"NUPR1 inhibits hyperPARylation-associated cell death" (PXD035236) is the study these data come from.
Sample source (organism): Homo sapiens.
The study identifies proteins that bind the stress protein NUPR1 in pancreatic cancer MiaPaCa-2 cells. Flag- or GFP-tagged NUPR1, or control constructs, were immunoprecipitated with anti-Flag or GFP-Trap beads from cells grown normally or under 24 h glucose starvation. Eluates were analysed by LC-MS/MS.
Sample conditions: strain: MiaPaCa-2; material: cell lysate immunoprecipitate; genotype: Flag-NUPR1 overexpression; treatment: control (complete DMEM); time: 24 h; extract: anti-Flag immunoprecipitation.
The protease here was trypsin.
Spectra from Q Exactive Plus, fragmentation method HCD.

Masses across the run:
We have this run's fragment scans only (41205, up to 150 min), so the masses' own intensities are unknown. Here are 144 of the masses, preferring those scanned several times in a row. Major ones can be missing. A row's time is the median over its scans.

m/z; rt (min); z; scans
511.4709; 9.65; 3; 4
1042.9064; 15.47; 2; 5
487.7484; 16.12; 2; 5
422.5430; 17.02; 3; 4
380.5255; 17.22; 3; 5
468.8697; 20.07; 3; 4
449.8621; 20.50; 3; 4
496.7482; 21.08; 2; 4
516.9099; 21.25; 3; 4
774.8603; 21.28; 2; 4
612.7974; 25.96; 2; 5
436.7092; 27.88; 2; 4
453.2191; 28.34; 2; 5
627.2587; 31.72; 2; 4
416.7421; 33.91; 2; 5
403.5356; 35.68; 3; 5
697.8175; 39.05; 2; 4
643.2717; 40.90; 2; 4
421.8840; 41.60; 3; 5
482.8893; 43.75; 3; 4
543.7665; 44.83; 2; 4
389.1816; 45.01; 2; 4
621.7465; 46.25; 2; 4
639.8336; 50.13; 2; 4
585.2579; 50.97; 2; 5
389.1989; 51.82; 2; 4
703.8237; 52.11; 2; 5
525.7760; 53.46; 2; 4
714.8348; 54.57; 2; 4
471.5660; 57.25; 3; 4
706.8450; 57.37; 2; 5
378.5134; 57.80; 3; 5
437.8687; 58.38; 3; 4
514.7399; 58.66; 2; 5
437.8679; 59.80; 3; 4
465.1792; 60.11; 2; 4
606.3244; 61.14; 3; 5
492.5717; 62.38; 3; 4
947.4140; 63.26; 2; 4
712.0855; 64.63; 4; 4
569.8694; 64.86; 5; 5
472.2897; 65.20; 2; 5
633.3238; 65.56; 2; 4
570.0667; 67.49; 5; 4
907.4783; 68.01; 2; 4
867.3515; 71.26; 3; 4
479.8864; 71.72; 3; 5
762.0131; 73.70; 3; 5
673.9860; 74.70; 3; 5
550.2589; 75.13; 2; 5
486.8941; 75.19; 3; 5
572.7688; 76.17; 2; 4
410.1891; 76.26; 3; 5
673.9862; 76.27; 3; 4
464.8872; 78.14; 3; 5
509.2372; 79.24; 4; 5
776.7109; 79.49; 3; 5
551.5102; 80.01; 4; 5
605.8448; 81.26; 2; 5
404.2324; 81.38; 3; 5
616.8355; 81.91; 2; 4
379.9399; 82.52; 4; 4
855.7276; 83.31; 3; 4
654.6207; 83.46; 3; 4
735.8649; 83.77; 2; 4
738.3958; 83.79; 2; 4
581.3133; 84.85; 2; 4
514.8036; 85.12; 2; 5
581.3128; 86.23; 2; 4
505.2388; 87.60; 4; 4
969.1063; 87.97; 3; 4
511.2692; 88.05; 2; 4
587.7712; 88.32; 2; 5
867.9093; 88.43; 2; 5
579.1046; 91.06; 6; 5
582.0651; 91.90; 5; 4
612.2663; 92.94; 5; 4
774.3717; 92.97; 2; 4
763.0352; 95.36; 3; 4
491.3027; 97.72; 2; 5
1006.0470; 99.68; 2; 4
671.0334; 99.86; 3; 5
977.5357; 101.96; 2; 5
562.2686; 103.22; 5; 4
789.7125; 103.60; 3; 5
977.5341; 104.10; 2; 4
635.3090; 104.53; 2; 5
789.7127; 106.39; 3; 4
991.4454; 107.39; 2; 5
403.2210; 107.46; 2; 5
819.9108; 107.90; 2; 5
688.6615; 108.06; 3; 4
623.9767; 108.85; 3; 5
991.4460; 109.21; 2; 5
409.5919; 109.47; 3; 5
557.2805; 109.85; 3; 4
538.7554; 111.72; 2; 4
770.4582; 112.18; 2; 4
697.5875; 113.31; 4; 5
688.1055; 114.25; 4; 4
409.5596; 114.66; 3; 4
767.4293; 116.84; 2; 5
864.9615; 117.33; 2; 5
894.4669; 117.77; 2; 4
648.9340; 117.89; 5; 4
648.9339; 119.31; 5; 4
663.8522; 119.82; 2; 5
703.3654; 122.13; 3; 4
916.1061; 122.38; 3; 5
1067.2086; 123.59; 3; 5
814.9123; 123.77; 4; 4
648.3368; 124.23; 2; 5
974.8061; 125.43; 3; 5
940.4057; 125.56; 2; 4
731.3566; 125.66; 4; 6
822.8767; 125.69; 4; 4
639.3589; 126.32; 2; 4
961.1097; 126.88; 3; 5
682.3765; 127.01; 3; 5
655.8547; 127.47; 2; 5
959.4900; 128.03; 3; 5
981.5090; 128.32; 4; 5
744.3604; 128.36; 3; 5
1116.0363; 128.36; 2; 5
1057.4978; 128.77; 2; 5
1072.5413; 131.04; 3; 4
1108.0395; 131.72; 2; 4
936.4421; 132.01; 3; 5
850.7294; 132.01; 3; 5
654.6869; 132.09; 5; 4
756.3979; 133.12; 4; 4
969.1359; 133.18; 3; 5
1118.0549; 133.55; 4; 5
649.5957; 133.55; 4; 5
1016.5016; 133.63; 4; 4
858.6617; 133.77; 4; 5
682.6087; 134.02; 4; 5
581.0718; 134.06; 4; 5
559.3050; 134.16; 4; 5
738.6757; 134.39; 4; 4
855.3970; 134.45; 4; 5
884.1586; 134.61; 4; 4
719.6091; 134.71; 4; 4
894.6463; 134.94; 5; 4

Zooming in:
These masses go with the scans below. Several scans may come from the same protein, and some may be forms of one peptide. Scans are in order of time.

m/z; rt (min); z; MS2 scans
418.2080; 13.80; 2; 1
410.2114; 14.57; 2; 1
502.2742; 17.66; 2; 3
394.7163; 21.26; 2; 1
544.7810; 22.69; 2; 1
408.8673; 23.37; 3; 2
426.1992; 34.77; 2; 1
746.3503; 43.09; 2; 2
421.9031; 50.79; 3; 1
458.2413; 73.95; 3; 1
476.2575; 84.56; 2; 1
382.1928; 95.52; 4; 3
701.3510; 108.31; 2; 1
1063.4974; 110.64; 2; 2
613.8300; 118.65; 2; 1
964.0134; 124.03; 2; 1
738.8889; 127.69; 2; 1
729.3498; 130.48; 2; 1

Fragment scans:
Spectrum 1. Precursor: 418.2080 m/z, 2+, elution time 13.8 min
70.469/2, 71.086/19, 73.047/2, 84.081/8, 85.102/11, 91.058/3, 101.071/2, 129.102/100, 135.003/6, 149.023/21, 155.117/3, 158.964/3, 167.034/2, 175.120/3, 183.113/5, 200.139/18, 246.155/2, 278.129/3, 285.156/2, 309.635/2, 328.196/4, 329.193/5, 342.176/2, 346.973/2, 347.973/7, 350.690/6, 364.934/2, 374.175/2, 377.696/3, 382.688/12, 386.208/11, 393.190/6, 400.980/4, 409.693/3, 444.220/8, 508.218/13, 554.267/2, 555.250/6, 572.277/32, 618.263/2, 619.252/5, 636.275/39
Candidate sequences:
1) AKQDM[+15.9949]AR (0.99)
From: Keratin, type II cytoskeletal 8 (KRT8, P05787) (or a close relative)
Peak identities: 175.120 (y1 +R), 246.155 (y2 +A), 393.190 (y3 +M[+15.9949]), 508.218 (y4 +D), 636.275 (y5 +Q), 382.688 (y6++ +K), 200.139 (b2 +AK), 328.196 (b3 +Q), 329.193 (y3-CH4SO), 444.220 (y4-CH4SO), 572.277 (y5-CH4SO), 618.263 (y5-H2O), 619.252 (y5-NH3), 309.635 (y5-H2O++), 350.690 (y6-CH4SO++), 374.175 (y6-NH3++), 183.113 (b2-NH3), 386.208 (precursor-CH4SO++), 409.693 (precursor-NH3++), 84.081 (immonium K-NH3), 101.071 (immonium Q)

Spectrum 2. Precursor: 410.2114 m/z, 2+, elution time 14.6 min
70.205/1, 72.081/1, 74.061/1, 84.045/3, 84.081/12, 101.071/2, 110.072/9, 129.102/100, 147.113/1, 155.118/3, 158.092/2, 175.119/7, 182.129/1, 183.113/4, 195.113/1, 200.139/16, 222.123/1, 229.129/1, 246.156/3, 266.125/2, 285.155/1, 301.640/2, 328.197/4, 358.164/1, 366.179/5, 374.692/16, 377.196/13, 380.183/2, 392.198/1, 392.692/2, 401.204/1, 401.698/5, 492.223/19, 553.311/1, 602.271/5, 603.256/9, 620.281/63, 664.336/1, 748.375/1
Relative to scan 1, the neutral mass is about 15.99 Da lighter. Shared peaks include scan 1's b2, b3, y1 and y2. Moved by the same mass, divided by the ion's charge: that scan's y3 to 377.196, y4 to 492.223, y5 to 620.281, y6++ to 374.692.
Candidate sequences:
1) AKQDMAR (0.99)
From: Keratin, type II cytoskeletal 8 (KRT8, P05787) (or a close relative)
Peak identities: 175.119 (y1 +R), 246.156 (y2 +A), 377.196 (y3 +M), 492.223 (y4 +D), 620.281 (y5 +Q), 748.375 (y6 +K), 374.692 (y6++), 200.139 (b2 +AK), 328.197 (b3 +Q), 158.092 (y1-NH3), 229.129 (y2-NH3), 602.271 (y5-H2O), 603.256 (y5-NH3), 301.640 (y5-H2O++), 366.179 (y6-NH3++), 182.129 (b2-H2O), 183.113 (b2-NH3), 401.204 (precursor-H2O++), 401.698 (precursor-NH3++), 84.045 (immonium Q-NH3), 84.081 (immonium K-NH3), 101.071 (immonium Q)

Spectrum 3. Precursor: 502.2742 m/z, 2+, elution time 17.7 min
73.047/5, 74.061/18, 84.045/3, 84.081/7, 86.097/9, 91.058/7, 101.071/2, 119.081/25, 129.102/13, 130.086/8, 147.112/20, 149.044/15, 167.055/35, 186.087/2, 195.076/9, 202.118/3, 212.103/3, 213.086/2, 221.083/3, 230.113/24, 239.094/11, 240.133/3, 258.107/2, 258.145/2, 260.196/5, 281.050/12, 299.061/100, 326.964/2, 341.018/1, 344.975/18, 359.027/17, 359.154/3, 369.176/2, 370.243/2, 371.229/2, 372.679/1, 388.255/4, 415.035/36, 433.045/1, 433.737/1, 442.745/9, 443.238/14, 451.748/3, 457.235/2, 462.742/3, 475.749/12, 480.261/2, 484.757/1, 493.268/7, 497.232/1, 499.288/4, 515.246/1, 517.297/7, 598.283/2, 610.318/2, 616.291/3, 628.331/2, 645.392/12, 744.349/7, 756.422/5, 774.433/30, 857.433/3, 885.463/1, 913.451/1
Candidate sequences:
1) TQEKEQIK (0.99)
From: Keratin, type II cytoskeletal 8 (KRT8, P05787) (or a close relative)
Peak identities: 147.112 (y1 +K), 260.196 (y2 +I), 388.255 (y3 +Q), 517.297 (y4 +E), 645.392 (y5 +K), 774.433 (y6 +E), 451.748 (y7++ +Q), 230.113 (b2 +TQ), 359.154 (b3 +E), 616.291 (b5 +KE), 744.349 (b6 +Q), 372.679 (b6++), 857.433 (b7 +I), 129.102 (y1-H2O), 130.086 (y1-NH3), 370.243 (y3-H2O), 371.229 (y3-NH3), 499.288 (y4-H2O), 756.422 (y6-H2O), 885.463 (y7-NH3), 442.745 (y7-H2O++), 443.238 (y7-NH3++), 212.103 (b2-H2O), 213.086 (b2-NH3), 598.283 (b5-H2O), 74.061 (a1), 202.118 (a2), 493.268 (precursor-H2O++), 515.246 (internal QEKE), 84.045 (immonium E-H2O), 84.081 (immonium K-NH3), 86.097 (immonium L/I), 101.071 (immonium Q)

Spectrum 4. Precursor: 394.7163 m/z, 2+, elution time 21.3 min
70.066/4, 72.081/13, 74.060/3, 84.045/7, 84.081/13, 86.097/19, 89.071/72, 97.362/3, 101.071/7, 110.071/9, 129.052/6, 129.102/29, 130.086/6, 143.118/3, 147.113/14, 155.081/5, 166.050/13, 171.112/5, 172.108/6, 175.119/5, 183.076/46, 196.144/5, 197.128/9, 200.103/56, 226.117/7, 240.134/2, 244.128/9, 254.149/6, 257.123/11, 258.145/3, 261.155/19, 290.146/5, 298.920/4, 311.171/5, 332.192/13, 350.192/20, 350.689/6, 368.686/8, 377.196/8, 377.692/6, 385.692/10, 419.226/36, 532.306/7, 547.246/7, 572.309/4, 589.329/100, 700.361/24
Candidate sequences:
1) AQGISANK (0.99)
From: Nuclear pore complex protein Nup93 (NUP93, Q8N1F7)
Peak identities: 147.113 (y1 +K), 261.155 (y2 +N), 332.192 (y3 +A), 419.226 (y4 +S), 532.306 (y5 +I), 589.329 (y6 +G), 200.103 (b2 +AQ), 257.123 (b3 +G), 129.102 (y1-H2O), 130.086 (y1-NH3), 244.128 (y2-NH3), 258.145 (y5-NH3++), 700.361 (y7-NH3), 350.192 (y7-H2O++), 183.076 (b2-NH3), 172.108 (a2), 143.118 (internal GI-CO), 171.112 (internal GI), 84.045 (immonium Q-NH3), 84.081 (immonium K-NH3), 86.097 (immonium L/I), 101.071 (immonium Q)

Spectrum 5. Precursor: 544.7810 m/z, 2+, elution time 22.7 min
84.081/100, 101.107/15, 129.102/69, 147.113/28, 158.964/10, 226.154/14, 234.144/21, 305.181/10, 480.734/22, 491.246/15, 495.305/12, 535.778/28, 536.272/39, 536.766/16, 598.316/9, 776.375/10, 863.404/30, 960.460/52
Candidate sequences:
1) KPSGLN[+0.9840]GEASK (0.98)
From: CD44 antigen (CD44, P16070)
Peak identities: 147.113 (y1 +K), 234.144 (y2 +S), 305.181 (y3 +A), 491.246 (y5 +GE), 776.375 (y8 +GLN[+0.9840]), 863.404 (y9 +S), 960.460 (y10 +P), 480.734 (y10++), 226.154 (b2 +KP), 598.316 (b6), 129.102 (y1-H2O), 101.107 (a1), 535.778 (precursor-H2O++), 536.272 (precursor-NH3++), 84.081 (immonium K-NH3)

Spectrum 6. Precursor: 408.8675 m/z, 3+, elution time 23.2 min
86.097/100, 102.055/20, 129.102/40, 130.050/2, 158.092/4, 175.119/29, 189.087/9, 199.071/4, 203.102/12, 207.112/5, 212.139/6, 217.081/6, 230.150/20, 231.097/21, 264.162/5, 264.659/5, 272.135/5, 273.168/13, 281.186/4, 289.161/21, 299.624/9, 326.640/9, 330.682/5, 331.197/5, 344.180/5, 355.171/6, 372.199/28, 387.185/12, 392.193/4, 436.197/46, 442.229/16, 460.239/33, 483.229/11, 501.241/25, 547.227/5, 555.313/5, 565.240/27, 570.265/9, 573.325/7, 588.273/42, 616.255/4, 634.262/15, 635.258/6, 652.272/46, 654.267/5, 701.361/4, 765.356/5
Candidate sequences:
1) TKTEISEM[+15.9949]NR (0.99)
From: Keratin, type II cytoskeletal 8 (KRT8, P05787) (or a close relative)
Peak identities: 175.119 (y1 +R), 289.161 (y2 +N), 436.197 (y3 +M[+15.9949]), 565.240 (y4 +E), 652.272 (y5 +S), 326.640 (y5++), 765.356 (y6 +I), 230.150 (b2 +TK), 331.197 (b3 +T), 460.239 (b4 +E), 573.325 (b5 +I), 330.682 (b6++ +S), 158.092 (y1-NH3), 272.135 (y2-NH3), 372.199 (y3-CH4SO), 501.241 (y4-CH4SO), 547.227 (y4-H2O), 588.273 (y5-CH4SO), 634.262 (y5-H2O), 701.361 (y6-CH4SO), 212.139 (b2-H2O), 442.229 (b4-H2O), 555.313 (b5-H2O), 189.087 (internal SE-CO), 199.071 (internal SE-H2O), 203.102 (internal TE-CO), 217.081 (internal SE), 231.097 (internal TE), 344.180 (internal TEI), 86.097 (immonium L/I), 102.055 (immonium E)

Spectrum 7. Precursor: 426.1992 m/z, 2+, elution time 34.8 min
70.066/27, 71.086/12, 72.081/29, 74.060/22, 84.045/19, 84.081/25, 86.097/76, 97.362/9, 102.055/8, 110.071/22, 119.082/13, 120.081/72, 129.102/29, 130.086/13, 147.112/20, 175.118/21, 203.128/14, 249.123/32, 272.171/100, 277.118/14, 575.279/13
Candidate sequences:
1) FESTDPR (0.90)
From: Nuclear pore complex protein Nup93 (NUP93, Q8N1F7)
Peak identities: 175.118 (y1 +R), 272.171 (y2 +P), 575.279 (y5 +STD), 277.118 (b2 +FE), 249.123 (a2), 70.066 (immonium P), 74.060 (immonium T), 84.045 (immonium E-H2O), 102.055 (immonium E), 120.081 (immonium F)

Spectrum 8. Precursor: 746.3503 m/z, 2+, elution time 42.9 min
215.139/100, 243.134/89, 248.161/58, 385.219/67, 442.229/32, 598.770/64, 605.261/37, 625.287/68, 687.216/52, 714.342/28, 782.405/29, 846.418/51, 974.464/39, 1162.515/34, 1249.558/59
Candidate sequences:
1) LESGMQNM[+15.9949]SIHTK (0.99)
From: Keratin, type II cytoskeletal 8 (KRT8, P05787) (or a close relative)
Peak identities: 248.161 (y2 +TK), 385.219 (y3 +H), 846.418 (y7), 974.464 (y8 +Q), 1162.515 (y10 +GM), 1249.558 (y11 +S), 625.287 (y11++), 243.134 (b2 +LE), 215.139 (a2)

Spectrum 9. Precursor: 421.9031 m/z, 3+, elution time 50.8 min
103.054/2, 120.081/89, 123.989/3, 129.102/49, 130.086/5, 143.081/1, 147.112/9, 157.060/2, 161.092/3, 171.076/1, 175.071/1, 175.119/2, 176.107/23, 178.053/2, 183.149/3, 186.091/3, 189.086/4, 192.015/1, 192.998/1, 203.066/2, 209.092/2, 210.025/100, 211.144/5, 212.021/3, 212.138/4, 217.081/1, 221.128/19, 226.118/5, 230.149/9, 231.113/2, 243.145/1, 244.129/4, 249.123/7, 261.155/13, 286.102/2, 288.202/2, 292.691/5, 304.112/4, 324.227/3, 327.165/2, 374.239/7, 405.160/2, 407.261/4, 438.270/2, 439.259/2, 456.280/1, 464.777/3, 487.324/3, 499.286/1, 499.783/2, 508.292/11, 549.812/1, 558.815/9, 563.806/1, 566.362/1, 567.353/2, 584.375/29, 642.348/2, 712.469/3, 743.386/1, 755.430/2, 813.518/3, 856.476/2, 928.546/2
Candidate sequences:
1) FTSDTKPIINK (0.99)
From: Nuclear pore complex protein Nup93 (NUP93, Q8N1F7)
Peak identities: 147.112 (y1 +K), 261.155 (y2 +N), 374.239 (y3 +I), 487.324 (y4 +I), 584.375 (y5 +P), 292.691 (y5++), 712.469 (y6 +K), 813.518 (y7 +T), 407.261 (y7++), 928.546 (y8 +D), 464.777 (y8++), 508.292 (y9++ +S), 558.815 (y10++ +T), 249.123 (b2 +FT), 129.102 (y1-H2O), 130.086 (y1-NH3), 243.145 (y2-H2O), 244.129 (y2-NH3), 567.353 (y5-NH3), 499.286 (y9-H2O++), 499.783 (y9-NH3++), 549.812 (y10-H2O++), 231.113 (b2-H2O), 221.128 (a2), 161.092 (internal TS-CO), 171.076 (internal TS-H2O), 175.071 (internal SD-CO), 183.149 (internal PI-CO), 189.086 (internal TS), 203.066 (internal SD), 211.144 (internal PI), 212.138 (internal TK-H2O), 217.081 (internal DT), 230.149 (internal TK), 286.102 (internal TSD-H2O), 304.112 (internal TSD), 324.227 (internal PII), 405.160 (internal TSDT), 438.270 (internal PIIN), 120.081 (immonium F)

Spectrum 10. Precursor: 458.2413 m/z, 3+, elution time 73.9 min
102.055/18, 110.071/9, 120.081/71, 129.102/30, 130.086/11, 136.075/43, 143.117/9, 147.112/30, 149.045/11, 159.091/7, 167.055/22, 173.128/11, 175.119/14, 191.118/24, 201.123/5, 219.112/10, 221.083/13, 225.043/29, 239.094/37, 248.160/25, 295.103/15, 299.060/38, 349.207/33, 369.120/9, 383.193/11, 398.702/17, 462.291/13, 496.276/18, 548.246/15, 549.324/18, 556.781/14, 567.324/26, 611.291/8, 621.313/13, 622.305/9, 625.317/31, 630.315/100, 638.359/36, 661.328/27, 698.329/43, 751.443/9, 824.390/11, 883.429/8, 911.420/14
Candidate sequences:
1) IFREDYSITTK (0.99)
From: Probable ATP-dependent RNA helicase DDX23 (DDX23, Q9BUQ8)
Peak identities: 147.112 (y1 +K), 248.160 (y2 +T), 349.207 (y3 +T), 462.291 (y4 +I), 549.324 (y5 +S), 556.781 (y9++), 630.315 (y10++ +F), 661.328 (b5), 824.390 (b6 +Y), 911.420 (b7 +S), 129.102 (y1-H2O), 130.086 (y1-NH3), 621.313 (y10-H2O++), 883.429 (a7), 173.128 (internal SI-CO), 201.123 (internal SI), 548.246 (internal FRED), 102.055 (immonium E), 120.081 (immonium F), 136.075 (immonium Y)

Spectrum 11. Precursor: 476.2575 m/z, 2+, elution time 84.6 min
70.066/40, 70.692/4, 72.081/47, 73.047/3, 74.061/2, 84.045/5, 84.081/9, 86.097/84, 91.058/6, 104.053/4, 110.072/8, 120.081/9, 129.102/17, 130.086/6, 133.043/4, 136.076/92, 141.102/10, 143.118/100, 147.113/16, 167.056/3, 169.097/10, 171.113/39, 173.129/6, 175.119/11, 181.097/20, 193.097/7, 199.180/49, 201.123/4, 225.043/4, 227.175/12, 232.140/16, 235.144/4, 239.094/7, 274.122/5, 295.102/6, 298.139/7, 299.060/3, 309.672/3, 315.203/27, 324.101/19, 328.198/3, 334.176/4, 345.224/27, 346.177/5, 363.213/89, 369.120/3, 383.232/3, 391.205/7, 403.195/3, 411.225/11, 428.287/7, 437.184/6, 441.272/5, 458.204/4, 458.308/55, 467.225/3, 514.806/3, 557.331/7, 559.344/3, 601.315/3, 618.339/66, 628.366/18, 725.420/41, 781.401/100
Candidate sequences:
1) AVYC[+57.0215]IIGR (0.99)
From: Nuclear pore complex protein Nup93 (NUP93, Q8N1F7)
Peak identities: 175.119 (y1 +R), 232.140 (y2 +G), 345.224 (y3 +I), 458.308 (y4 +I), 618.339 (y5 +C[+57.0215]), 309.672 (y5++), 781.401 (y6 +Y), 391.205 (y6++), 171.113 (b2 +AV), 334.176 (b3 +Y), 328.198 (y3-NH3), 601.315 (y5-NH3), 143.118 (a2), 274.122 (internal C[+57.0215]I), 324.101 (internal YC[+57.0215]), 437.184 (internal YC[+57.0215]I), 72.081 (immonium V), 86.097 (immonium L/I), 133.043 (immonium C(cam)), 136.076 (immonium Y)
Looks chimeric with: LLPAELPAK (2+, m/z 476.30): 147.113 (y1), 227.175 (b2), 315.203 (y3), 428.287 (y4), 557.331 (y5), 628.366 (y6), 725.420 (y7)

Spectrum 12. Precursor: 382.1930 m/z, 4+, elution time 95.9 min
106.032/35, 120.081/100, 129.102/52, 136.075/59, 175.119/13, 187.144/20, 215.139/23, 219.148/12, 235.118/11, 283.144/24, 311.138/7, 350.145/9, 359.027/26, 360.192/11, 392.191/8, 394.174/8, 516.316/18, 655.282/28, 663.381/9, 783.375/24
Candidate sequences:
1) KKGC[+57.0215]PPDDIENPR (0.90)
From: Integrin beta-1 (ITGB1, P05556)
Peak identities: 175.119 (y1 +R), 129.102 (b2++ +KK), 783.375 (b7), 392.191 (b7++)

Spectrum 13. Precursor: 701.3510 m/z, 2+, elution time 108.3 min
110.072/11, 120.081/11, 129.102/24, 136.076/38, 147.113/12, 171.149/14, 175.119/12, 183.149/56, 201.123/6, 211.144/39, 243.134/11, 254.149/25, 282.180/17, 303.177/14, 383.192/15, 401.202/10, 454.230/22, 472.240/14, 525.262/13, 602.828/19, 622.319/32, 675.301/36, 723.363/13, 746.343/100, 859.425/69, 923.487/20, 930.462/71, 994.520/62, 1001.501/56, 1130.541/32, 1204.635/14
Candidate sequences:
1) ASLEAAIAD[+57.0215]AEQR (0.40)
2) ASLEAAIADAE[+57.0215]QR (0.30)
From: Keratin, type II cytoskeletal 8 (KRT8, P05787) (or a close relative), if the peptide is right
Peak identities (top candidate): 175.119 (y1 +R), 303.177 (y2 +Q), 675.301 (y5 +D[+57.0215]AE), 746.343 (y6 +A), 859.425 (y7 +I), 930.462 (y8 +A), 1001.501 (y9 +A), 1130.541 (y10 +E), 622.319 (y11++ +L), 401.202 (b4), 472.240 (b5 +A), 254.149 (b3-H2O), 383.192 (b4-H2O), 454.230 (b5-H2O), 525.262 (b6-H2O), 201.123 (internal SL), 243.134 (internal LE)

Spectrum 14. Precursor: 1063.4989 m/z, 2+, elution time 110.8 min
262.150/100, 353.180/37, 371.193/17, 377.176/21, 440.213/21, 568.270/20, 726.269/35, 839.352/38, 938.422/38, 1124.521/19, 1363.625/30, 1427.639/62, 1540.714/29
Candidate sequences:
1) ELQSQISDTSVVLSM[+15.9949]DN[+0.9840]SR (0.99)
From: Keratin, type II cytoskeletal 8 (KRT8, P05787) (or a close relative)
Peak identities: 262.150 (y2 +SR), 377.176 (y3 +N[+0.9840]), 726.269 (y6 +SM[+15.9949]D), 839.352 (y7 +L), 938.422 (y8 +V), 1124.521 (y10 +SV), 1427.639 (y13 +SDT), 1540.714 (y14 +I), 371.193 (b3 +ELQ), 1363.625 (y13-CH4SO), 353.180 (b3-H2O), 440.213 (b4-H2O), 568.270 (b5-H2O)

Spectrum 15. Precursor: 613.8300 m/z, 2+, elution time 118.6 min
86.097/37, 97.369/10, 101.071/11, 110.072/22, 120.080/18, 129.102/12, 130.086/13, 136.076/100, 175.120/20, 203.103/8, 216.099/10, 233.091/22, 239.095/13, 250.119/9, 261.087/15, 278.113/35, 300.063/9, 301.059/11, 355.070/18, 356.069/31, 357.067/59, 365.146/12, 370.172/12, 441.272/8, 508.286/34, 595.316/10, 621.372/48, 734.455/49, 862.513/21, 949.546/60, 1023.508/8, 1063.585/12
Candidate sequences:
1) YNSQLLSFVR (0.99)
From: Transferrin receptor protein 1 (TFRC, P02786)
Peak identities: 175.120 (y1 +R), 508.286 (y4 +SFV), 621.372 (y5 +L), 734.455 (y6 +L), 862.513 (y7 +Q), 949.546 (y8 +S), 1063.585 (y9 +N), 278.113 (b2 +YN), 365.146 (b3 +S), 261.087 (b2-NH3), 250.119 (a2), 216.099 (internal SQ), 86.097 (immonium L/I), 101.071 (immonium Q), 120.080 (immonium F), 136.076 (immonium Y)

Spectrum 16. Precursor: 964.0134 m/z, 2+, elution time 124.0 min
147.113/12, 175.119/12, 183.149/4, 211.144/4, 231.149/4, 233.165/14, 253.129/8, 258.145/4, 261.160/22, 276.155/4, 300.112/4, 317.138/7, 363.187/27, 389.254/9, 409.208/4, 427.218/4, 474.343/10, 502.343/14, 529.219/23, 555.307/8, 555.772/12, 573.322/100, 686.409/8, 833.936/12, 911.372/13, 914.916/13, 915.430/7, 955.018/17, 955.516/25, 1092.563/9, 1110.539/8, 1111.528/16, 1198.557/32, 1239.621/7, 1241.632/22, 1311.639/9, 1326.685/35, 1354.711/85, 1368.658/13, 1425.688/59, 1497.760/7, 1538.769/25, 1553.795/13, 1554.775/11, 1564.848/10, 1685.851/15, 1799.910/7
Candidate sequences:
1) KLFIGGLSFETTEESLR (0.60)
2) KLFIGGLSFE[+14.0157]TTDESLR (0.10)
3) KLFIGGLSFETTDE[+14.0157]SLR (0.10)
4) KLFIGGLSFETTD[+14.0157]ESLR (0.10)
From: Heterogeneous nuclear ribonucleoproteins A2/B1 (HNRNPA2B1, P22626), if the peptide is right
Peak identities (top candidate): 175.119 (y1 +R), 1111.528 (y9), 1198.557 (y10 +S), 1311.639 (y11 +L), 1368.658 (y12 +G), 1425.688 (y13 +G), 1538.769 (y14 +I), 1685.851 (y15 +F), 389.254 (b3 +KLF), 502.343 (b4 +I), 474.343 (a4), 955.018 (precursor-H2O++), 258.145 (internal GLS), 955.516 (precursor-H2O++ isotope)
Looks chimeric with: C[+57.0215]RPDQLTGLSLLPLSEK (2+, m/z 964.02): 147.113 (y1), 276.155 (y2), 317.138 (b2), 363.187 (y3), 529.219 (b4), 573.322 (y5), 686.409 (y6), 1241.632 (b11), 1354.711 (b12), 1564.848 (b14)

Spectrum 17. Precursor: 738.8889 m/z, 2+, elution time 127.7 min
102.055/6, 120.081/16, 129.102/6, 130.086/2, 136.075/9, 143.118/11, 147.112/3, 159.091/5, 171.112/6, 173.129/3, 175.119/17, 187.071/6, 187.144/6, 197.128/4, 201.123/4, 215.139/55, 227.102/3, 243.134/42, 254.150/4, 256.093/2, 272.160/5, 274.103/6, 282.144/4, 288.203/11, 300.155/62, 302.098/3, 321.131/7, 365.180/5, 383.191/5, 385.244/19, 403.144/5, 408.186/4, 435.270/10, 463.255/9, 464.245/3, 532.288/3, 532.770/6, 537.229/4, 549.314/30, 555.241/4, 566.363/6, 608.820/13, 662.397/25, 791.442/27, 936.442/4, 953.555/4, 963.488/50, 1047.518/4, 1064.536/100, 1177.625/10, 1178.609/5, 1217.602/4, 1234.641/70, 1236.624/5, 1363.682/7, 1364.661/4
Candidate sequences:
1) LEGLTD[+57.0215]EINFLR (0.75)
From: Keratin, type II cytoskeletal 8 (KRT8, P05787) (or a close relative), if the peptide is right
Peak identities: 175.119 (y1 +R), 288.203 (y2 +L), 435.270 (y3 +F), 549.314 (y4 +N), 662.397 (y5 +I), 791.442 (y6 +E), 963.488 (y7 +D[+57.0215]), 1064.536 (y8 +T), 532.770 (y8++), 1177.625 (y9 +L), 1234.641 (y10 +G), 1363.682 (y11 +E), 243.134 (b2 +LE), 300.155 (b3 +G), 532.288 (y4-NH3), 1047.518 (y8-NH3), 608.820 (y10-H2O++), 282.144 (b3-H2O), 215.139 (a2), 272.160 (a3), 143.118 (internal GL-CO), 171.112 (internal GL), 187.071 (internal EG), 256.093 (internal TD[+57.0215]-H2O), 274.103 (internal TD[+57.0215]), 302.098 (internal D[+57.0215]E), 403.144 (internal TD[+57.0215]E), 102.055 (immonium E), 120.081 (immonium F)

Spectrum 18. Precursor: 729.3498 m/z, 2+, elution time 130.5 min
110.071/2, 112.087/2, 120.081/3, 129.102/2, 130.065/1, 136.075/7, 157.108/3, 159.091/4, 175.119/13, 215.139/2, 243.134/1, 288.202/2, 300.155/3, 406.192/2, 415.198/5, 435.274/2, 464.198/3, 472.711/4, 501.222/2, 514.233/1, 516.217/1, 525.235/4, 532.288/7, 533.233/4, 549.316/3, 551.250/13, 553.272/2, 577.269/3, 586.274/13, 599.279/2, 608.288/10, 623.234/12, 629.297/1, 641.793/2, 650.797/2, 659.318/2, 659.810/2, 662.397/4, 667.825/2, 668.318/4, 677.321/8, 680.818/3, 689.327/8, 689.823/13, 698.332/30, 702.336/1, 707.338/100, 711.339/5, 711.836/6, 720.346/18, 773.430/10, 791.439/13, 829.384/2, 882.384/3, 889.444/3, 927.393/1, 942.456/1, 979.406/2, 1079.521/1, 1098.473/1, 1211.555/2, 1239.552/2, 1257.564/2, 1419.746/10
Candidate sequences:
1) LEGLTDEINFLR with a calcium ion in place of two protons (+37.947 Da) (unlocalised) (0.90)
From: Keratin, type II cytoskeletal 8 (KRT8, P05787) (or a close relative)
Peak identities: 175.119 (y1 +R), 288.202 (y2 +L), 435.274 (y3 +F), 549.316 (y4 +N), 662.397 (y5 +I), 791.439 (y6 +E), 472.711 (y7++ +D[+37.9469]), 608.288 (y10++ +GLT), 243.134 (b2 +LE), 300.155 (b3 +G), 157.108 (y1-H2O), 532.288 (y4-NH3), 773.430 (y6-H2O), 927.393 (y7-NH3), 464.198 (y7-NH3++), 514.233 (y8-H2O++), 599.279 (y10-H2O++), 215.139 (a2), 720.346 (precursor-H2O++), 112.087 (immonium R-NH3), 120.081 (immonium F)

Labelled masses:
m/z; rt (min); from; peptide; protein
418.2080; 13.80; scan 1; AKQDM[+15.9949]AR; KRT8 (or a close relative)
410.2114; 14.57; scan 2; AKQDMAR; KRT8 (or a close relative)
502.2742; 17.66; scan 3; TQEKEQIK; KRT8 (or a close relative)
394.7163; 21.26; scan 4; AQGISANK; NUP93
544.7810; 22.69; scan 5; KPSGLN[+0.9840]GEASK; CD44
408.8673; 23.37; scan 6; TKTEISEM[+15.9949]NR; KRT8 (or a close relative)
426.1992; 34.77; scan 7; FESTDPR; NUP93
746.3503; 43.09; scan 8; LESGMQNM[+15.9949]SIHTK; KRT8 (or a close relative)
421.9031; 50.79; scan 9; FTSDTKPIINK; NUP93
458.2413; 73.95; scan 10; IFREDYSITTK; DDX23
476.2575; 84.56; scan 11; AVYC[+57.0215]IIGR; NUP93
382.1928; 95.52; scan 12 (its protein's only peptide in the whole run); KKGC[+57.0215]PPDDIENPR; ITGB1 (rests on one peptide)
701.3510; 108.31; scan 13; ASLEAAIAD[+57.0215]AEQR (only a guess); KRT8 (or a close relative), if the peptide is right
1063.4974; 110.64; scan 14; ELQSQISDTSVVLSM[+15.9949]DN[+0.9840]SR; KRT8 (or a close relative)
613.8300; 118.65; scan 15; YNSQLLSFVR; TFRC
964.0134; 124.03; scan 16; KLFIGGLSFETTEESLR (uncertain); HNRNPA2B1, if the peptide is right
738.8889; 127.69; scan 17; LEGLTD[+57.0215]EINFLR (uncertain); KRT8 (or a close relative), if the peptide is right
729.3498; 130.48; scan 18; LEGLTDEINFLR with a calcium ion in place of two protons (+37.947 Da) (unlocalised); KRT8 (or a close relative)

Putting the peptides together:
- Scans 1, 2, 3, 6, 8, 14 and 18: 6 peptides of Keratin, type II cytoskeletal 8 (KRT8, P05787). These scans cover residues 89-96, 214-225, 234-252, 303-312, 363-369 and 402-414 of its 483 residues. 2 of the peptides could also come from a close relative. Scans 13 and 17 may belong here too.
- Scans 4, 7, 9 and 11: 4 peptides of Nuclear pore complex protein Nup93 (NUP93, Q8N1F7). These scans cover residues 389-396, 539-545, 601-611 and 676-683 of its 819 residues.